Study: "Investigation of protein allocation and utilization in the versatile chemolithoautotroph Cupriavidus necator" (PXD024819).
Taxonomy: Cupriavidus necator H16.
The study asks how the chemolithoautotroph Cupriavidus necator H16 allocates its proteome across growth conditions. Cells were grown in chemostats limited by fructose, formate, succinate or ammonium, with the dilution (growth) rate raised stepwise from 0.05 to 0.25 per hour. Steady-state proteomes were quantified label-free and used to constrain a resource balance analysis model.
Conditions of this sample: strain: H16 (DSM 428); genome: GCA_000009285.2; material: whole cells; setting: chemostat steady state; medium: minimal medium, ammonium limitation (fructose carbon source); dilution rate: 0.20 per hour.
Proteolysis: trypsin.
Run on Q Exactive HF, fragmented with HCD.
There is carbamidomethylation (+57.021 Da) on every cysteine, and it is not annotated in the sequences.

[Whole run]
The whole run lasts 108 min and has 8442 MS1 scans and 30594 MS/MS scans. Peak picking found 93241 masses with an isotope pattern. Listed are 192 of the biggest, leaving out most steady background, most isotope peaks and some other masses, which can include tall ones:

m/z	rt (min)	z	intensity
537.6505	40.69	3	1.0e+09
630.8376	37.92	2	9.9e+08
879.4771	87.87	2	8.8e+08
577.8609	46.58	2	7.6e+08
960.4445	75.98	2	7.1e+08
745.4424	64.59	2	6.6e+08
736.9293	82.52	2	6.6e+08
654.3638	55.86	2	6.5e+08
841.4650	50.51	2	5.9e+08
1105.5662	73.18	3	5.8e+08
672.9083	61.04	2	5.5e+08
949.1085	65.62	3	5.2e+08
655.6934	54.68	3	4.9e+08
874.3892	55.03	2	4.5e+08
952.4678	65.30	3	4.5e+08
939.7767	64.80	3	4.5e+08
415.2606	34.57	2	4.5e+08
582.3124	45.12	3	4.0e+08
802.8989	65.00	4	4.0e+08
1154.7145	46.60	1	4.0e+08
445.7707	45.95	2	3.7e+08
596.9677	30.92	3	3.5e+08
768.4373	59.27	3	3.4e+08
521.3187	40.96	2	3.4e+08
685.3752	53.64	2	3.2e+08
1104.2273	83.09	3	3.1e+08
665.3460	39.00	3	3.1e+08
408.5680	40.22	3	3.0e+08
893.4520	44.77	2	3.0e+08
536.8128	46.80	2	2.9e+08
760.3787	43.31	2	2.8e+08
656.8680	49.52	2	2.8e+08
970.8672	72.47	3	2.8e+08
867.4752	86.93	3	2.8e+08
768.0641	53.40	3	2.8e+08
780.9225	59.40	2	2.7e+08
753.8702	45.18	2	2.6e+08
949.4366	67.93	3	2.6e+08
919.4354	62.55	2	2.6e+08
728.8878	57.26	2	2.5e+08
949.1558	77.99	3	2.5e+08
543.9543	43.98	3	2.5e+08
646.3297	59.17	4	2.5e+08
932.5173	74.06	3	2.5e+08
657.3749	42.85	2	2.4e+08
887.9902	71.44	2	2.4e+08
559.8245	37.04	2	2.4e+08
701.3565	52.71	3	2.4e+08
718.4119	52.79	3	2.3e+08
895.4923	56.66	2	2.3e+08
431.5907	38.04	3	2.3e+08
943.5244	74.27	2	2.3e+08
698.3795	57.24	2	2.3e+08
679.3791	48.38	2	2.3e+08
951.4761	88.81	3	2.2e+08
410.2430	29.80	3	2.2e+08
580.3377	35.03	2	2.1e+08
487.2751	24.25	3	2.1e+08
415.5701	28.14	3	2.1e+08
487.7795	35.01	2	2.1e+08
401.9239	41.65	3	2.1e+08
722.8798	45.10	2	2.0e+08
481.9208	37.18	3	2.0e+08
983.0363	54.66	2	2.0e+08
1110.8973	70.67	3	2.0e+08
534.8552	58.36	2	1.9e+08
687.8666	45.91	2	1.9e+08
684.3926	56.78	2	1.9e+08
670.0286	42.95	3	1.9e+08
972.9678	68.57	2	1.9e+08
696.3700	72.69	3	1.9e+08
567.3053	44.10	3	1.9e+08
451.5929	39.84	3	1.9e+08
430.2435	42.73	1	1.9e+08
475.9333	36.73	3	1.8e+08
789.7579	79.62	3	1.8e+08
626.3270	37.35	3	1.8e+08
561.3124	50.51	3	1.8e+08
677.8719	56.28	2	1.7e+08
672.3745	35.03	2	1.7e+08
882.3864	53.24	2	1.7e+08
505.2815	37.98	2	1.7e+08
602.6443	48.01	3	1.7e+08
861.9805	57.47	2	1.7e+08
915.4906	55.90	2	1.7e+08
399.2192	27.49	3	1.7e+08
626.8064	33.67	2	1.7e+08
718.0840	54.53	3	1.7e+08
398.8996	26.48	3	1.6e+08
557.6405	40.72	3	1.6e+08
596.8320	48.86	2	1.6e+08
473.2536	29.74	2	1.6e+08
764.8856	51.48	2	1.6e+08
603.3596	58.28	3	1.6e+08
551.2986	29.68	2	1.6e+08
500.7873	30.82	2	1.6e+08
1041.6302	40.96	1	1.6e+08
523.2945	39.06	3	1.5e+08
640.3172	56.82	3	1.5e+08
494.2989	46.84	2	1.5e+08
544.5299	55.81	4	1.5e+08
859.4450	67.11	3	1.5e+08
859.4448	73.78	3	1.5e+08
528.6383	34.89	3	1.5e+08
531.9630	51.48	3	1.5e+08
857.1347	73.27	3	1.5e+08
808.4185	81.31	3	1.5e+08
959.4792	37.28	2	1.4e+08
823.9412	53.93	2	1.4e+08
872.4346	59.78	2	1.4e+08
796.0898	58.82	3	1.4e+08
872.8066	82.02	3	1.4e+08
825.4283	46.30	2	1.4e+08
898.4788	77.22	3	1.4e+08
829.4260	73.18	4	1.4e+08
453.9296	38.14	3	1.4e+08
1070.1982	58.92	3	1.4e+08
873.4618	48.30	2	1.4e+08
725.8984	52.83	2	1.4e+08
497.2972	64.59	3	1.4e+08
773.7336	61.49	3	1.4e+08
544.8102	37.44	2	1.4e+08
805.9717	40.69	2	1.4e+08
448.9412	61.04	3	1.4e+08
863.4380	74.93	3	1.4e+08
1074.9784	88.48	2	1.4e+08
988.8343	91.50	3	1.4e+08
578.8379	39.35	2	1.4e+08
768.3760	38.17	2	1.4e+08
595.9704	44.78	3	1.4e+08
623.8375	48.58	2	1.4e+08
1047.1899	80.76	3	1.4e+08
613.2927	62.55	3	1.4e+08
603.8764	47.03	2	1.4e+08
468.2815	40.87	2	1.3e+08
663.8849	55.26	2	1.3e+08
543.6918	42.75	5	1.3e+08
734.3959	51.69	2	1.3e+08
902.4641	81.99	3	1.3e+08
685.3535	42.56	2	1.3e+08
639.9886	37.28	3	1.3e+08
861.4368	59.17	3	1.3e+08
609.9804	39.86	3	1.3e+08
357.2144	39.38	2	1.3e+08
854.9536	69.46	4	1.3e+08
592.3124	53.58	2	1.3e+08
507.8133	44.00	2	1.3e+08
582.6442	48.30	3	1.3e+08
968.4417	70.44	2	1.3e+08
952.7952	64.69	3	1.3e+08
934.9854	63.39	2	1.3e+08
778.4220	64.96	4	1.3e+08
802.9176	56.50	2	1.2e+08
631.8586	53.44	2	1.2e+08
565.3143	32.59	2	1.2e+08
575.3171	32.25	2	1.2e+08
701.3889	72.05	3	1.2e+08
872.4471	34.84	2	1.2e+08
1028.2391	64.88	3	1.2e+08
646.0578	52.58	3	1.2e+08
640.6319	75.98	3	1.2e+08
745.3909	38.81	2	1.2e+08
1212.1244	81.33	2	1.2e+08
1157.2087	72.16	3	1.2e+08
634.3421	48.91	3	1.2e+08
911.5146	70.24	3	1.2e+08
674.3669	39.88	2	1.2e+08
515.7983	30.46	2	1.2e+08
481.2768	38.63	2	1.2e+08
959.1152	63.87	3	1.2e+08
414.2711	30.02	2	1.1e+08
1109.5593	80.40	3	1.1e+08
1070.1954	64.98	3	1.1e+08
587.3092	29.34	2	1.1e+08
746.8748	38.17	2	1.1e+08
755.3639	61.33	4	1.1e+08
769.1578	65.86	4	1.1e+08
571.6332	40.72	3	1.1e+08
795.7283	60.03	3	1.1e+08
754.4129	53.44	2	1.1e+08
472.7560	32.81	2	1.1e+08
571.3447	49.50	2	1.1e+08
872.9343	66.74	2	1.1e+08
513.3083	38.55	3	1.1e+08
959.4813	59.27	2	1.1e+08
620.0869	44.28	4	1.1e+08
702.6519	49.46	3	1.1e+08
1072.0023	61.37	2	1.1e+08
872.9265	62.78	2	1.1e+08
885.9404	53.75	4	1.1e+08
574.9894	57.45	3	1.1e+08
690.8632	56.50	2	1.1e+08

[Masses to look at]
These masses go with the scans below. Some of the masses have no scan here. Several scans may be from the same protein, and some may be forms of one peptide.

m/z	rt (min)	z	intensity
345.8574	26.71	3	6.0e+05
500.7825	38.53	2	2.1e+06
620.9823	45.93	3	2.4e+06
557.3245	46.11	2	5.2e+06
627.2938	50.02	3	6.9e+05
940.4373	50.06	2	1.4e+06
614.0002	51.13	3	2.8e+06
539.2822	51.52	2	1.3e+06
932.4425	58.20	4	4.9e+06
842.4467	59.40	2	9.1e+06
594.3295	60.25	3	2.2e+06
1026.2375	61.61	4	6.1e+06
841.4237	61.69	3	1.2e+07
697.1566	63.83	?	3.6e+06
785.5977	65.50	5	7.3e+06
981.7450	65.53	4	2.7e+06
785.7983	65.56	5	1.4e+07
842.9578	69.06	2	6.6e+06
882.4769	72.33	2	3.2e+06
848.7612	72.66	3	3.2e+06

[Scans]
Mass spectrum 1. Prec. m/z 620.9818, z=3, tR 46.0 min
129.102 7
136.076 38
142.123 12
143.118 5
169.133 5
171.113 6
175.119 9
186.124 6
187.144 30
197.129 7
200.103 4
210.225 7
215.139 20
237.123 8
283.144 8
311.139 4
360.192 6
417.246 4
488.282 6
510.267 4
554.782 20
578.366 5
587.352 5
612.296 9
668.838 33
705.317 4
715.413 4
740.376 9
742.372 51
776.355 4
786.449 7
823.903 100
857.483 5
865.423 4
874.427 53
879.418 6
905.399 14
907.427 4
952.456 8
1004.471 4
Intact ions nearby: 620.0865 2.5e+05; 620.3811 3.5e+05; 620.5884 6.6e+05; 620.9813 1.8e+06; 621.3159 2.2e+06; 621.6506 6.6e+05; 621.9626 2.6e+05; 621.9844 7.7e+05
Shortlist: {"ITYFLDRPDVMATYR": "confident"}
Source protein: Aminopeptidase N (pepN, Q0KCX9)
Interpreted peaks: y1 at 175.119; y4 at 510.267; y6 at 740.376; y8 at 952.456; y9^2 at 554.782; y10^2 at 612.296; y11^2 at 668.838; y12^2 at 742.372; y13^2 at 823.903; y14^2 at 874.427; b2 at 215.139; y14-18^2 at 865.423; b2-18 at 197.129; b3-18 at 360.192; a2 at 187.144; int YF-28 at 283.144; int YF at 311.139; Y immonium at 136.076

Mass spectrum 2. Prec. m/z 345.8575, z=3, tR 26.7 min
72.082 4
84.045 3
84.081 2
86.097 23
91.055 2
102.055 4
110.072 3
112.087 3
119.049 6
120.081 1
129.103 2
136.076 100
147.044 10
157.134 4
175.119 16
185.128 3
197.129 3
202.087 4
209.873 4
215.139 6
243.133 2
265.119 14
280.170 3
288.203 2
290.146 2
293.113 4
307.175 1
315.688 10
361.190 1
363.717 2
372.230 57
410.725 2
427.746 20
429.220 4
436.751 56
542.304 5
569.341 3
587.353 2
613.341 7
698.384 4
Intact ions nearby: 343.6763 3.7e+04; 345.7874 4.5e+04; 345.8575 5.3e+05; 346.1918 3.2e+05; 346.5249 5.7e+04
Shortlist: {"YELALRDR": "confident"}
Source protein: Aminopeptidase N (pepN, Q0KCX9)
Interpreted peaks: y1 at 175.119; y2 at 290.146; y4^2 at 280.170; y5^2 at 315.688; y6^2 at 372.230; y7^2 at 436.751; b2 at 293.113; y3-17 at 429.220; y4-17 at 542.304; y5-17 at 613.341; y5-17^2 at 307.175; y6-17^2 at 363.717; y7-18^2 at 427.746; a2 at 265.119; int LA-28 at 157.134; int LA at 185.128; int EL-28 at 215.139; int EL at 243.133; E-18 immonium at 84.045; L/I immonium at 86.097; E immonium at 102.055; R-17 immonium at 112.087; Y immonium at 136.076

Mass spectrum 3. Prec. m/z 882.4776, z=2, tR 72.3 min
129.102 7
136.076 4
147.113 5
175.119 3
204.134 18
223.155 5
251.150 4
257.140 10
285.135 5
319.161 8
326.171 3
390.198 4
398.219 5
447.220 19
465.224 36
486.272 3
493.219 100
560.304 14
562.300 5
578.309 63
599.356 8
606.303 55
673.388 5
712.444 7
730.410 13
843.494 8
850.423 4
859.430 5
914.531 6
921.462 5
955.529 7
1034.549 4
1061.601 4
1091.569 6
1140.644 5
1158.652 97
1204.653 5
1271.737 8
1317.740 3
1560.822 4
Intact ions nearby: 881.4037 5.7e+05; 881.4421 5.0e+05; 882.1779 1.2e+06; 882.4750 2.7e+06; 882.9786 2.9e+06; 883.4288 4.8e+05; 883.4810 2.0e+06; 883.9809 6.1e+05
Shortlist: {"[Gln->pyro-Glu]-QPFHIPFALGLLGADGK": "confident"}
Source protein: Aminopeptidase N (pepN, Q0KCX9)
Interpreted peaks: y1 at 147.113; y2 at 204.134; y3 at 319.161; y4 at 390.198; y5 at 447.220; y6 at 560.304; y7 at 673.388; y8 at 730.410; y9 at 843.494; y10 at 914.531; y11 at 1061.601; y12 at 1158.652; y13 at 1271.737; b4 at 493.219; b5 at 606.303; b7 at 850.423; b8 at 921.462; b9 at 1034.549; b10 at 1091.569; b11 at 1204.653; b12 at 1317.740; b15 at 1560.822; y1-18 at 129.102; y12-18 at 1140.644; a4 at 465.224; a5 at 578.309; int HI-28 at 223.155; int HI at 251.150; int FH-28 at 257.140; int FH at 285.135; int FHI at 398.219; int PFALG at 486.272; int PFALGL at 599.356

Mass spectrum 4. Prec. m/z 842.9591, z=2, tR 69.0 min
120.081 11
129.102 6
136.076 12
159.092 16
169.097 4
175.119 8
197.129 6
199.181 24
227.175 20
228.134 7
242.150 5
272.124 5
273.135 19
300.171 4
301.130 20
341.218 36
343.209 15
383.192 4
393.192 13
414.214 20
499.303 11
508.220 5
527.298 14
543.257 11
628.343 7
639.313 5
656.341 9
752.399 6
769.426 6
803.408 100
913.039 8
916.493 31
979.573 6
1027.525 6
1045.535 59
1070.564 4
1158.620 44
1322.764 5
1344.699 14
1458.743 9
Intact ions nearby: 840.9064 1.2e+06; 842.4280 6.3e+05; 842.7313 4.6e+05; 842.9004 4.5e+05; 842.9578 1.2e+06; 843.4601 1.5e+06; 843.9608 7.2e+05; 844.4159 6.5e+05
Shortlist: {"LINWLEIPVVDMSR": "confident"}
Source protein: VOC family protein (E6A55_15795, A0AAE5ZFH8)
Interpreted peaks: y1 at 175.119; y3 at 393.192; y4 at 508.220; y7 at 803.408; y8 at 916.493; y9 at 1045.535; y10 at 1158.620; y11 at 1344.699; y12 at 1458.743; b2 at 227.175; b3 at 341.218; b4 at 527.298; b6 at 769.426; y9-18 at 1027.525; b6-17 at 752.399; a2 at 199.181; a4 at 499.303; int PV at 197.129; int IN at 228.134; int NW-28 at 273.135; int WL at 300.171; int NW at 301.130; int INW at 414.214; int NWLE at 543.257; W immonium at 159.092

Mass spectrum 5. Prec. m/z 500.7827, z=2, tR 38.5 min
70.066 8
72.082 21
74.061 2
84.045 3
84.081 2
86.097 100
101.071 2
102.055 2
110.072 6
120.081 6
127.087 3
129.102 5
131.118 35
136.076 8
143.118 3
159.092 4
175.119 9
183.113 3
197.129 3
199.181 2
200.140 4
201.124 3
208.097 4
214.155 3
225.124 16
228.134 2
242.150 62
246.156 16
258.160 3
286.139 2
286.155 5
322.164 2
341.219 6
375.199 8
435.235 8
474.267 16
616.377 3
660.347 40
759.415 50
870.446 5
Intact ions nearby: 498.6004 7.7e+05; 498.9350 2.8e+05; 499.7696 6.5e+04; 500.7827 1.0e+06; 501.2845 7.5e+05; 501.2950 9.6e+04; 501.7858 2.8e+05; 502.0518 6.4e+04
Shortlist: {"LQVWVEAR": "confident"}
Source protein: Aminopeptidase N (pepN, Q0KCX9)
Interpreted peaks: y1 at 175.119; y2 at 246.156; y3 at 375.199; y4 at 474.267; y5 at 660.347; y6 at 759.415; b2 at 242.150; b3 at 341.219; y5-17^2 at 322.164; y7-17 at 870.446; y7-18^2 at 435.235; b2-17 at 225.124; a2 at 214.155; int QV-28 at 200.140; int QV at 228.134; int VW-28 at 258.160; int VW at 286.155; V immonium at 72.082; E-18 immonium at 84.045; L/I immonium at 86.097; Q immonium at 101.071; E immonium at 102.055; W immonium at 159.092

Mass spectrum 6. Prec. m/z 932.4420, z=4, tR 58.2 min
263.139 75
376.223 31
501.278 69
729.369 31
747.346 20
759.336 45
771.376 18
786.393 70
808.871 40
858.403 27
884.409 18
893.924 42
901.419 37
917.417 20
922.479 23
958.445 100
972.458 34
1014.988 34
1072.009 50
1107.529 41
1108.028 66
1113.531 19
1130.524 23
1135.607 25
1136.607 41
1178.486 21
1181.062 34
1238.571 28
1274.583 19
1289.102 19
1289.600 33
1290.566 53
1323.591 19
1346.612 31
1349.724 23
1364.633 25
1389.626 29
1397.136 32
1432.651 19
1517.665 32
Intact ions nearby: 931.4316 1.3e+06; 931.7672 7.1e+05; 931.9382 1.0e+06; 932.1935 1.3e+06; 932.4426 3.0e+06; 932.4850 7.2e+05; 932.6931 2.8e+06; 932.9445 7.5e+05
Shortlist: {"YVLANAQTATDTDFANIEAVVGHEYFHNWTGNR isolated at M+2": "confident"}
Source protein: Aminopeptidase N (pepN, Q0KCX9)
Interpreted peaks: y6 at 747.346; y7 at 884.409; y10 at 1323.591; y12 at 1517.665; y12^2 at 759.336; y13^2 at 808.871; y14^2 at 858.403; y15^2 at 893.924; y16^2 at 958.445; y17^2 at 1014.988; y18^2 at 1072.009; y19^2 at 1107.529; y20^2 at 1181.062; y21^2 at 1238.571; y22^2 at 1289.102; y23^2 at 1346.612; y24^2 at 1397.136; y25^2 at 1432.651; b2 at 263.139; b3 at 376.223; b13 at 1364.633; y19^2 13C at 1108.028; y22^2 13C at 1289.600

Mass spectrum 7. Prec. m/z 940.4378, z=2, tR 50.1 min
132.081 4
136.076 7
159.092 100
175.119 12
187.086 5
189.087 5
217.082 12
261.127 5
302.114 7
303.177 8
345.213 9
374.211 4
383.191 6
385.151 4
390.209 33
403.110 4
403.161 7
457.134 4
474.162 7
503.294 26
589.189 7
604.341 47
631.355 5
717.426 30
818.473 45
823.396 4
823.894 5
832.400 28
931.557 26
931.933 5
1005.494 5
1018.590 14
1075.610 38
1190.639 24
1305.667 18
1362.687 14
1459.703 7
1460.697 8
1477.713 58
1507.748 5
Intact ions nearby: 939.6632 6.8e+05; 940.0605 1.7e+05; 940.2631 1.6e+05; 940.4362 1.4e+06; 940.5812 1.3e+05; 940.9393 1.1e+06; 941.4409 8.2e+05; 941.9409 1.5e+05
Shortlist: {"TDWN[Deamidated]GDDGSLTLTLSQR": "confident"}
Source protein: Aminopeptidase N (pepN, Q0KCX9)
Interpreted peaks: y1 at 175.119; y2 at 303.177; y3 at 390.209; y4 at 503.294; y5 at 604.341; y6 at 717.426; y7 at 818.473; y8 at 931.557; y9 at 1018.590; y10 at 1075.610; y11 at 1190.639; y12 at 1305.667; y13 at 1362.687; y14 at 1477.713; y15^2 at 832.400; b2 at 217.082; b3 at 403.161; y14-18 at 1459.703; y14-17 at 1460.697; y15-18^2 at 823.396; y15-17^2 at 823.894; b3-18 at 385.151; a2 at 189.087; p-17^2 at 931.933; int DW at 302.114; int N[Deamidated]GDD at 403.110; int DWN[Deamidated]G at 474.162; W immonium at 159.092

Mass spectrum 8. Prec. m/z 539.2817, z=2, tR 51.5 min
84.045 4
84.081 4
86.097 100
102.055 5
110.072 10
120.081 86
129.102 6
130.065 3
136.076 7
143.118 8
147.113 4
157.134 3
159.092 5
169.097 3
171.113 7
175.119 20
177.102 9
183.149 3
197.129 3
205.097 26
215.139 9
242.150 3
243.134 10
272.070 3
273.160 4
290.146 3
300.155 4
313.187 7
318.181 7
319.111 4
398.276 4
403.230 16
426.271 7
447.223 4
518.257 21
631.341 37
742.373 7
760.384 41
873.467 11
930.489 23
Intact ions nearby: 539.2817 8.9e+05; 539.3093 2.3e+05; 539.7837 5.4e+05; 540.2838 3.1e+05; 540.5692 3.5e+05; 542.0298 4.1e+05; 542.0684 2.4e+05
Shortlist: {"FGLELDLDR": "confident"}
Source protein: Aminopeptidase N (pepN, Q0KCX9)
Interpreted peaks: y1 at 175.119; y2 at 290.146; y3 at 403.230; y4 at 518.257; y5 at 631.341; y6 at 760.384; y7 at 873.467; y8 at 930.489; b2 at 205.097; b3 at 318.181; b4 at 447.223; y6-18 at 742.373; a2 at 177.102; int GL-28 at 143.118; int GL at 171.113; int LE-28 at 215.139; int LE at 243.134; int GLE at 300.155; E-18 immonium at 84.045; L/I immonium at 86.097; E immonium at 102.055; F immonium at 120.081

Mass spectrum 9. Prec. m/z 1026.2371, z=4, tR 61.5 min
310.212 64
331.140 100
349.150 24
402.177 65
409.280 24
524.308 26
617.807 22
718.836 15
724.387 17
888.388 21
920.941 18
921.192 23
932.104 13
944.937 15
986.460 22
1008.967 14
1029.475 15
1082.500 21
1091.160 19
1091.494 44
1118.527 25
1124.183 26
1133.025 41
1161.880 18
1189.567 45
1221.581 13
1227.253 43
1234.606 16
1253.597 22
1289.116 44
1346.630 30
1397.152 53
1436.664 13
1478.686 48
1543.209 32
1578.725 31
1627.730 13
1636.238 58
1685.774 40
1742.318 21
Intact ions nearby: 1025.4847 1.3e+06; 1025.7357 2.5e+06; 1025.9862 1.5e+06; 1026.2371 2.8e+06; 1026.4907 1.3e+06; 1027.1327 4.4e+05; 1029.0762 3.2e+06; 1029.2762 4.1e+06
Shortlist: {"NFSAPVIVDAEYTDAQLTFQLSHDSDAFNRWEAGQR isolated at M+3": "confident"}
Source protein: Aminopeptidase N (pepN, Q0KCX9)
Interpreted peaks: y10 at 1234.606; y10^2 at 617.807; y12 at 1436.664; y12^2 at 718.836; y15^2 at 888.388; y16^2 at 944.937; y17^2 at 1008.967; y18^2 at 1082.500; y19^2 at 1133.025; y20^2 at 1189.567; y21^2 at 1253.597; y22^2 at 1289.116; y23^2 at 1346.630; y24^2 at 1397.152; y25^2 at 1478.686; y26^2 at 1543.209; y27^2 at 1578.725; y28^2 at 1636.238; y28^3 at 1091.160; y29^2 at 1685.774; y29^3 at 1124.183; y30^2 at 1742.318; y30^3 at 1161.880; y32^3 at 1227.253; b3 at 349.150; b30^3 at 1118.527; y28-17^2 at 1627.730; b3-18 at 331.140; b4-18 at 402.177; int PVI at 310.212; int PVIV at 409.280; int PVIVD at 524.308; y28^3 13C at 1091.494

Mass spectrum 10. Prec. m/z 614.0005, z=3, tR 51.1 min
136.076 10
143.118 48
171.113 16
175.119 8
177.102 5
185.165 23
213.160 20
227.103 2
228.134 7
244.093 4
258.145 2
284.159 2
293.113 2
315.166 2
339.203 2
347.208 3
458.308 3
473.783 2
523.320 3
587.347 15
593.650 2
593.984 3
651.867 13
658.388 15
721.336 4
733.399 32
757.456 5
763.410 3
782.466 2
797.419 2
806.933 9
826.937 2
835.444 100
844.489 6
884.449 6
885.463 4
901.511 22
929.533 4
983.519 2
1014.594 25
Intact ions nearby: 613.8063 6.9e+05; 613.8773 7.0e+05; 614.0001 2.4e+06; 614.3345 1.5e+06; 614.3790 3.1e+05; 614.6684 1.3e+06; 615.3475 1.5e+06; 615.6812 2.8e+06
Shortlist: {"AVGFYEQVFNIQLRR": "confident"}
Source protein: VOC family protein (E6A55_15795, A0AAE5ZFH8)
Interpreted peaks: y1 at 175.119; y7^2 at 473.783; y8^2 at 523.320; y9^2 at 587.347; y10^2 at 651.867; y11^2 at 733.399; y12^2 at 806.933; y13^2 at 835.444; b2 at 171.113; b3 at 228.134; y6-17 at 782.466; y7-17 at 929.533; y13-17^2 at 826.937; a2 at 143.118; int YE at 293.113; Y immonium at 136.076
Apparently also in the isolation window: LVLGSVAEAVIR (2+), giving b2 at 213.160; y4 at 458.308; y6 at 658.388; y7 at 757.456; y8 at 844.489; y9 at 901.511; y10 at 1014.594

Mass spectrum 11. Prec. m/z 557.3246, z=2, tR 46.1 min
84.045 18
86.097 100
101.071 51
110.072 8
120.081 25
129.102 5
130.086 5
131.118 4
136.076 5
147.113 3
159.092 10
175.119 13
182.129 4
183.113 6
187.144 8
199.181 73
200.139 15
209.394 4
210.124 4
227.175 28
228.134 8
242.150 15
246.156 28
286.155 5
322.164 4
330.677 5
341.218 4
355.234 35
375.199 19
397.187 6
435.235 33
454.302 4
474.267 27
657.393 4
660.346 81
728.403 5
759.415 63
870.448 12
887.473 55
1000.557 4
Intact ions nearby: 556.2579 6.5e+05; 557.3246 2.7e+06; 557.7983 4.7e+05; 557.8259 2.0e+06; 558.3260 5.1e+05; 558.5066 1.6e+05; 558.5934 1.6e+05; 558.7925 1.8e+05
Against scan 5, the neutral mass is about 113.08 Da heavier. Recurring here: scan 5's y1, y2, y3, y4, y5 and y6. Shifted by that mass: scan 5's b2 to 355.234 (b3 here), b3 to 454.302 (b4 here).
Shortlist: {"LLQVWVEAR": "confident"}
Source protein: Aminopeptidase N (pepN, Q0KCX9)
Interpreted peaks: y1 at 175.119; y2 at 246.156; y3 at 375.199; y4 at 474.267; y5 at 660.346; y5^2 at 330.677; y6 at 759.415; y7 at 887.473; y8 at 1000.557; b2 at 227.175; b3 at 355.234; b4 at 454.302; y5-17^2 at 322.164; y7-17 at 870.448; y7-18^2 at 435.235; a2 at 199.181; int QV-28 at 200.139; int QV at 228.134; int LQ at 242.150; int VW at 286.155; int LQV at 341.218; E-18 immonium at 84.045; L/I immonium at 86.097; Q immonium at 101.071; W immonium at 159.092

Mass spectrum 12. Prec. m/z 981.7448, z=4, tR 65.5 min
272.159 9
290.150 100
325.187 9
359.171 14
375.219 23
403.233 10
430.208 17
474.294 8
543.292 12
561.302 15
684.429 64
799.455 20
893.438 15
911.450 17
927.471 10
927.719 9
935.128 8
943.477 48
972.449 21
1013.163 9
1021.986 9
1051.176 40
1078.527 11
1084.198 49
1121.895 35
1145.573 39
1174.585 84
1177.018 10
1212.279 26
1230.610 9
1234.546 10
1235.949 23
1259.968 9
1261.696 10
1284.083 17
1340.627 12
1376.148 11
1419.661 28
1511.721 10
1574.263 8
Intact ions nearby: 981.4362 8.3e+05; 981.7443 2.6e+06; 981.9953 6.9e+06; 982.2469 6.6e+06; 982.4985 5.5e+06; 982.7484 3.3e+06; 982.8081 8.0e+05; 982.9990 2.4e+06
Shortlist: {"FAALSALVNSFAPGREHALADFYERFEDDPLVIDK": "confident"}
Source protein: Aminopeptidase N (pepN, Q0KCX9)
Interpreted peaks: y3 at 375.219; y4 at 474.294; y6 at 684.429; y7 at 799.455; y14^2 at 893.438; y18^2 at 1078.527; y23^3 at 911.450; y24^3 at 935.128; y26^3 at 1013.163; y27^3 at 1051.176; y28^3 at 1084.198; y29^3 at 1121.895; y30^3 at 1145.573; y31^3 at 1174.585; y32^3 at 1212.279; y33^3 at 1235.949; b3 at 290.150; b4 at 403.233; b6 at 561.302; b34^3 at 1259.968; b6-18 at 543.292; int ALS at 272.159

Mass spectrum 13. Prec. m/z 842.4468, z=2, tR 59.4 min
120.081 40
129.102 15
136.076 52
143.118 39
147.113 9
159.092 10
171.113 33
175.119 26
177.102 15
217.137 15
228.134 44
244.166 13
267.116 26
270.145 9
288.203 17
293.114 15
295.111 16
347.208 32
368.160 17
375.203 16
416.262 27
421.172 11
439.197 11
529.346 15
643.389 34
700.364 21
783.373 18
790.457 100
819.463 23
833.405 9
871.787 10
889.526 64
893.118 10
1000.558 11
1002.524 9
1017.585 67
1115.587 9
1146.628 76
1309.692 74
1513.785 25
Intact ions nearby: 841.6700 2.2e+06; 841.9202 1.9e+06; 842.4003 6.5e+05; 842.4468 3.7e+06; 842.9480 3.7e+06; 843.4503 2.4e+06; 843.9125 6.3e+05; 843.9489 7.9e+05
Against scan 10, the neutral mass is about 156.10 Da lighter. Recurring here: scan 10's b2, b3 and y1.
Shortlist: {"AVGFYEQVFNIQLR": "confident"}
Source protein: VOC family protein (E6A55_15795, A0AAE5ZFH8)
Interpreted peaks: y1 at 175.119; y2 at 288.203; y3 at 416.262; y4 at 529.346; y5 at 643.389; y6 at 790.457; y7 at 889.526; y8 at 1017.585; y9 at 1146.628; y10 at 1309.692; y12 at 1513.785; b2 at 171.113; b3 at 228.134; b4 at 375.203; y8-17 at 1000.558; a2 at 143.118; a4 at 347.208; int YE at 293.114; int GFY at 368.160; int YEQ at 421.172; F immonium at 120.081; Y immonium at 136.076

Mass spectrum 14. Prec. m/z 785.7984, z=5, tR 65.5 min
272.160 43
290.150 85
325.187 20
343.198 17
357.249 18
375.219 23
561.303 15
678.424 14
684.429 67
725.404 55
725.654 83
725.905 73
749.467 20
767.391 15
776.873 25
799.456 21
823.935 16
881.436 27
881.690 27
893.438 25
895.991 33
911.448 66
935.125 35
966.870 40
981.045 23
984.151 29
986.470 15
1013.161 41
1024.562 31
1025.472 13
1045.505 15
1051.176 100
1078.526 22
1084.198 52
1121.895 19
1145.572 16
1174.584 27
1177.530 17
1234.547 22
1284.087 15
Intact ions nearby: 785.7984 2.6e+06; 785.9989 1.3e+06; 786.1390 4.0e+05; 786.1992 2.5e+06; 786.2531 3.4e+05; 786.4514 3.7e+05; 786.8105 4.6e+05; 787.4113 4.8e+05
Shortlist: {"FAALSALVNSFAPGREHALADFYERFEDDPLVIDK isolated at M+1": "fairly confident"}
Source protein: Aminopeptidase N (pepN, Q0KCX9)
Interpreted peaks: y6 at 684.429; y7 at 799.456; y14^2 at 893.438; y16^2 at 986.470; y18^2 at 1078.526; y23^3 at 911.448; y24^3 at 935.125; y25^3 at 984.151; y26^3 at 1013.161; y27^3 at 1051.176; y28^3 at 1084.198; y29^3 at 1121.895; y30^3 at 1145.572; y31^3 at 1174.584; b3 at 290.150; b6 at 561.303; int ALS at 272.160; int AALS at 343.198

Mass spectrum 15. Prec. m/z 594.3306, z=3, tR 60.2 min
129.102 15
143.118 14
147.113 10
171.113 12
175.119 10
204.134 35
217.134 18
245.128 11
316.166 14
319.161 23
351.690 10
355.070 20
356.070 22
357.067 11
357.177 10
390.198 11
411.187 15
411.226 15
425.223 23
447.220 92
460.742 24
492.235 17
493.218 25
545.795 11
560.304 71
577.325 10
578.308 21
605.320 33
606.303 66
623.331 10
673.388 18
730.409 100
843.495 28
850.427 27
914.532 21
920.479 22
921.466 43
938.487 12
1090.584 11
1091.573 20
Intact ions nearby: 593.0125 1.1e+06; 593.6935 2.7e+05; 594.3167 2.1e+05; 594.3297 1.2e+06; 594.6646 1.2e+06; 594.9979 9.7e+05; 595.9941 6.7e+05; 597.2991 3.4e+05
Relative to scan 3, this peptide measures about 17.03 Da heavier. Recurring here: scan 3's y3, y4, y5, y6, y7, y8, y9 and y10. Shifted by that mass: scan 3's b5 to 623.331, b8 to 938.487.
Shortlist: {"QPFHIPFALGLLGADGK": "confident"}
Source protein: Aminopeptidase N (pepN, Q0KCX9)
Interpreted peaks: y1 at 147.113; y2 at 204.134; y3 at 319.161; y4 at 390.198; y5 at 447.220; y6 at 560.304; y7 at 673.388; y8 at 730.409; y9 at 843.495; y10 at 914.532; b5 at 623.331; b8 at 938.487; y1-18 at 129.102; b4-18 at 492.235; b4-17 at 493.218; b5-18 at 605.320; b5-17 at 606.303; b6-18^2 at 351.690; b7-17 at 850.427; b7-18^2 at 425.223; b8-18 at 920.479; b8-17 at 921.466; b8-18^2 at 460.742; b10-18 at 1090.584; b10-17 at 1091.573; b10-18^2 at 545.795; int LG-28 at 143.118; int LG at 171.113; int PF-28 at 217.134; int PF at 245.128; int PFA at 316.166; int LGAD at 357.177

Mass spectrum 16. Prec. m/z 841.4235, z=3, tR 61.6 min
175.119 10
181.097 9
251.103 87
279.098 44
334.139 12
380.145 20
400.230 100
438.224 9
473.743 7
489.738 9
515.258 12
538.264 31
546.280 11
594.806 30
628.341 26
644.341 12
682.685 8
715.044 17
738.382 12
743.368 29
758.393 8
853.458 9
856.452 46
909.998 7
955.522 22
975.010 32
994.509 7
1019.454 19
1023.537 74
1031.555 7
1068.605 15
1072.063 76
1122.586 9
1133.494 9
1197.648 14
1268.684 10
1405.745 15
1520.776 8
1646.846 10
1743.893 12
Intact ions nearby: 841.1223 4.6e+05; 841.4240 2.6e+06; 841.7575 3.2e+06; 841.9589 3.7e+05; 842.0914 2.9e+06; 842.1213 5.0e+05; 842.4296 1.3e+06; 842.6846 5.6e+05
Shortlist: {"DYTPPPFAIDHAELVLDLDPQR": "confident"}
Source protein: Aminopeptidase N (pepN, Q0KCX9)
Interpreted peaks: y1 at 175.119; y3 at 400.230; y4 at 515.258; y5 at 628.341; y6 at 743.368; y7 at 856.452; y8 at 955.522; y9 at 1068.605; y10 at 1197.648; y11 at 1268.684; y12 at 1405.745; y13 at 1520.776; y17^2 at 975.010; y18^2 at 1023.537; y19^2 at 1072.063; y19^3 at 715.044; y20^2 at 1122.586; b2 at 279.098; b3 at 380.145; a2 at 251.103

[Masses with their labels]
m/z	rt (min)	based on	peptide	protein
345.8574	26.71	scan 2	YELALRDR	pepN
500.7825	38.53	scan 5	LQVWVEAR	pepN
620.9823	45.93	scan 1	ITYFLDRPDVMATYR	pepN
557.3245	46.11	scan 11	LLQVWVEAR	pepN
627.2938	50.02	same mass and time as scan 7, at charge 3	TDWN[Deamidated]GDDGSLTLTLSQR	pepN
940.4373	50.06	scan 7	TDWN[Deamidated]GDDGSLTLTLSQR	pepN
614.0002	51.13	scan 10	AVGFYEQVFNIQLRR	VOC family protein (A0AAE5ZFH8)
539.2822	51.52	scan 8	FGLELDLDR	pepN
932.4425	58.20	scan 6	YVLANAQTATDTDFANIEAVVGHEYFHNWTGNR isolated at M+2	pepN
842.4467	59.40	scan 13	AVGFYEQVFNIQLR	VOC family protein (A0AAE5ZFH8)
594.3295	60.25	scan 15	QPFHIPFALGLLGADGK	pepN
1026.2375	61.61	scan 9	NFSAPVIVDAEYTDAQLTFQLSHDSDAFNRWEAGQR isolated at M+3	pepN
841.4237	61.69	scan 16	DYTPPPFAIDHAELVLDLDPQR	pepN
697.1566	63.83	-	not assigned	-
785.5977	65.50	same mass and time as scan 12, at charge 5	FAALSALVNSFAPGREHALADFYERFEDDPLVIDK	pepN
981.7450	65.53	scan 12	FAALSALVNSFAPGREHALADFYERFEDDPLVIDK	pepN
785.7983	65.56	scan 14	FAALSALVNSFAPGREHALADFYERFEDDPLVIDK isolated at M+1	pepN
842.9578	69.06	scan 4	LINWLEIPVVDMSR	VOC family protein (A0AAE5ZFH8)
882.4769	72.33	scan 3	[Gln->pyro-Glu]-QPFHIPFALGLLGADGK	pepN
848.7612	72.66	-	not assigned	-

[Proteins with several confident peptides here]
- Scans 1, 2, 3, 5, 6, 7, 8, 9, 11, 12, 14, 15 and 16: 11 peptides of Aminopeptidase N (pepN, Q0KCX9). These scans cover residues 14-35, 131-145, 213-221, 244-252, 278-310, 459-475, 491-507, 554-589, 734-768 and 863-870 of its 898 residues.
- Scans 4, 10 and 13: 3 peptides of VOC family protein (E6A55_15795, A0AAE5ZFH8). These scans cover residues 21-49 of its 139 residues.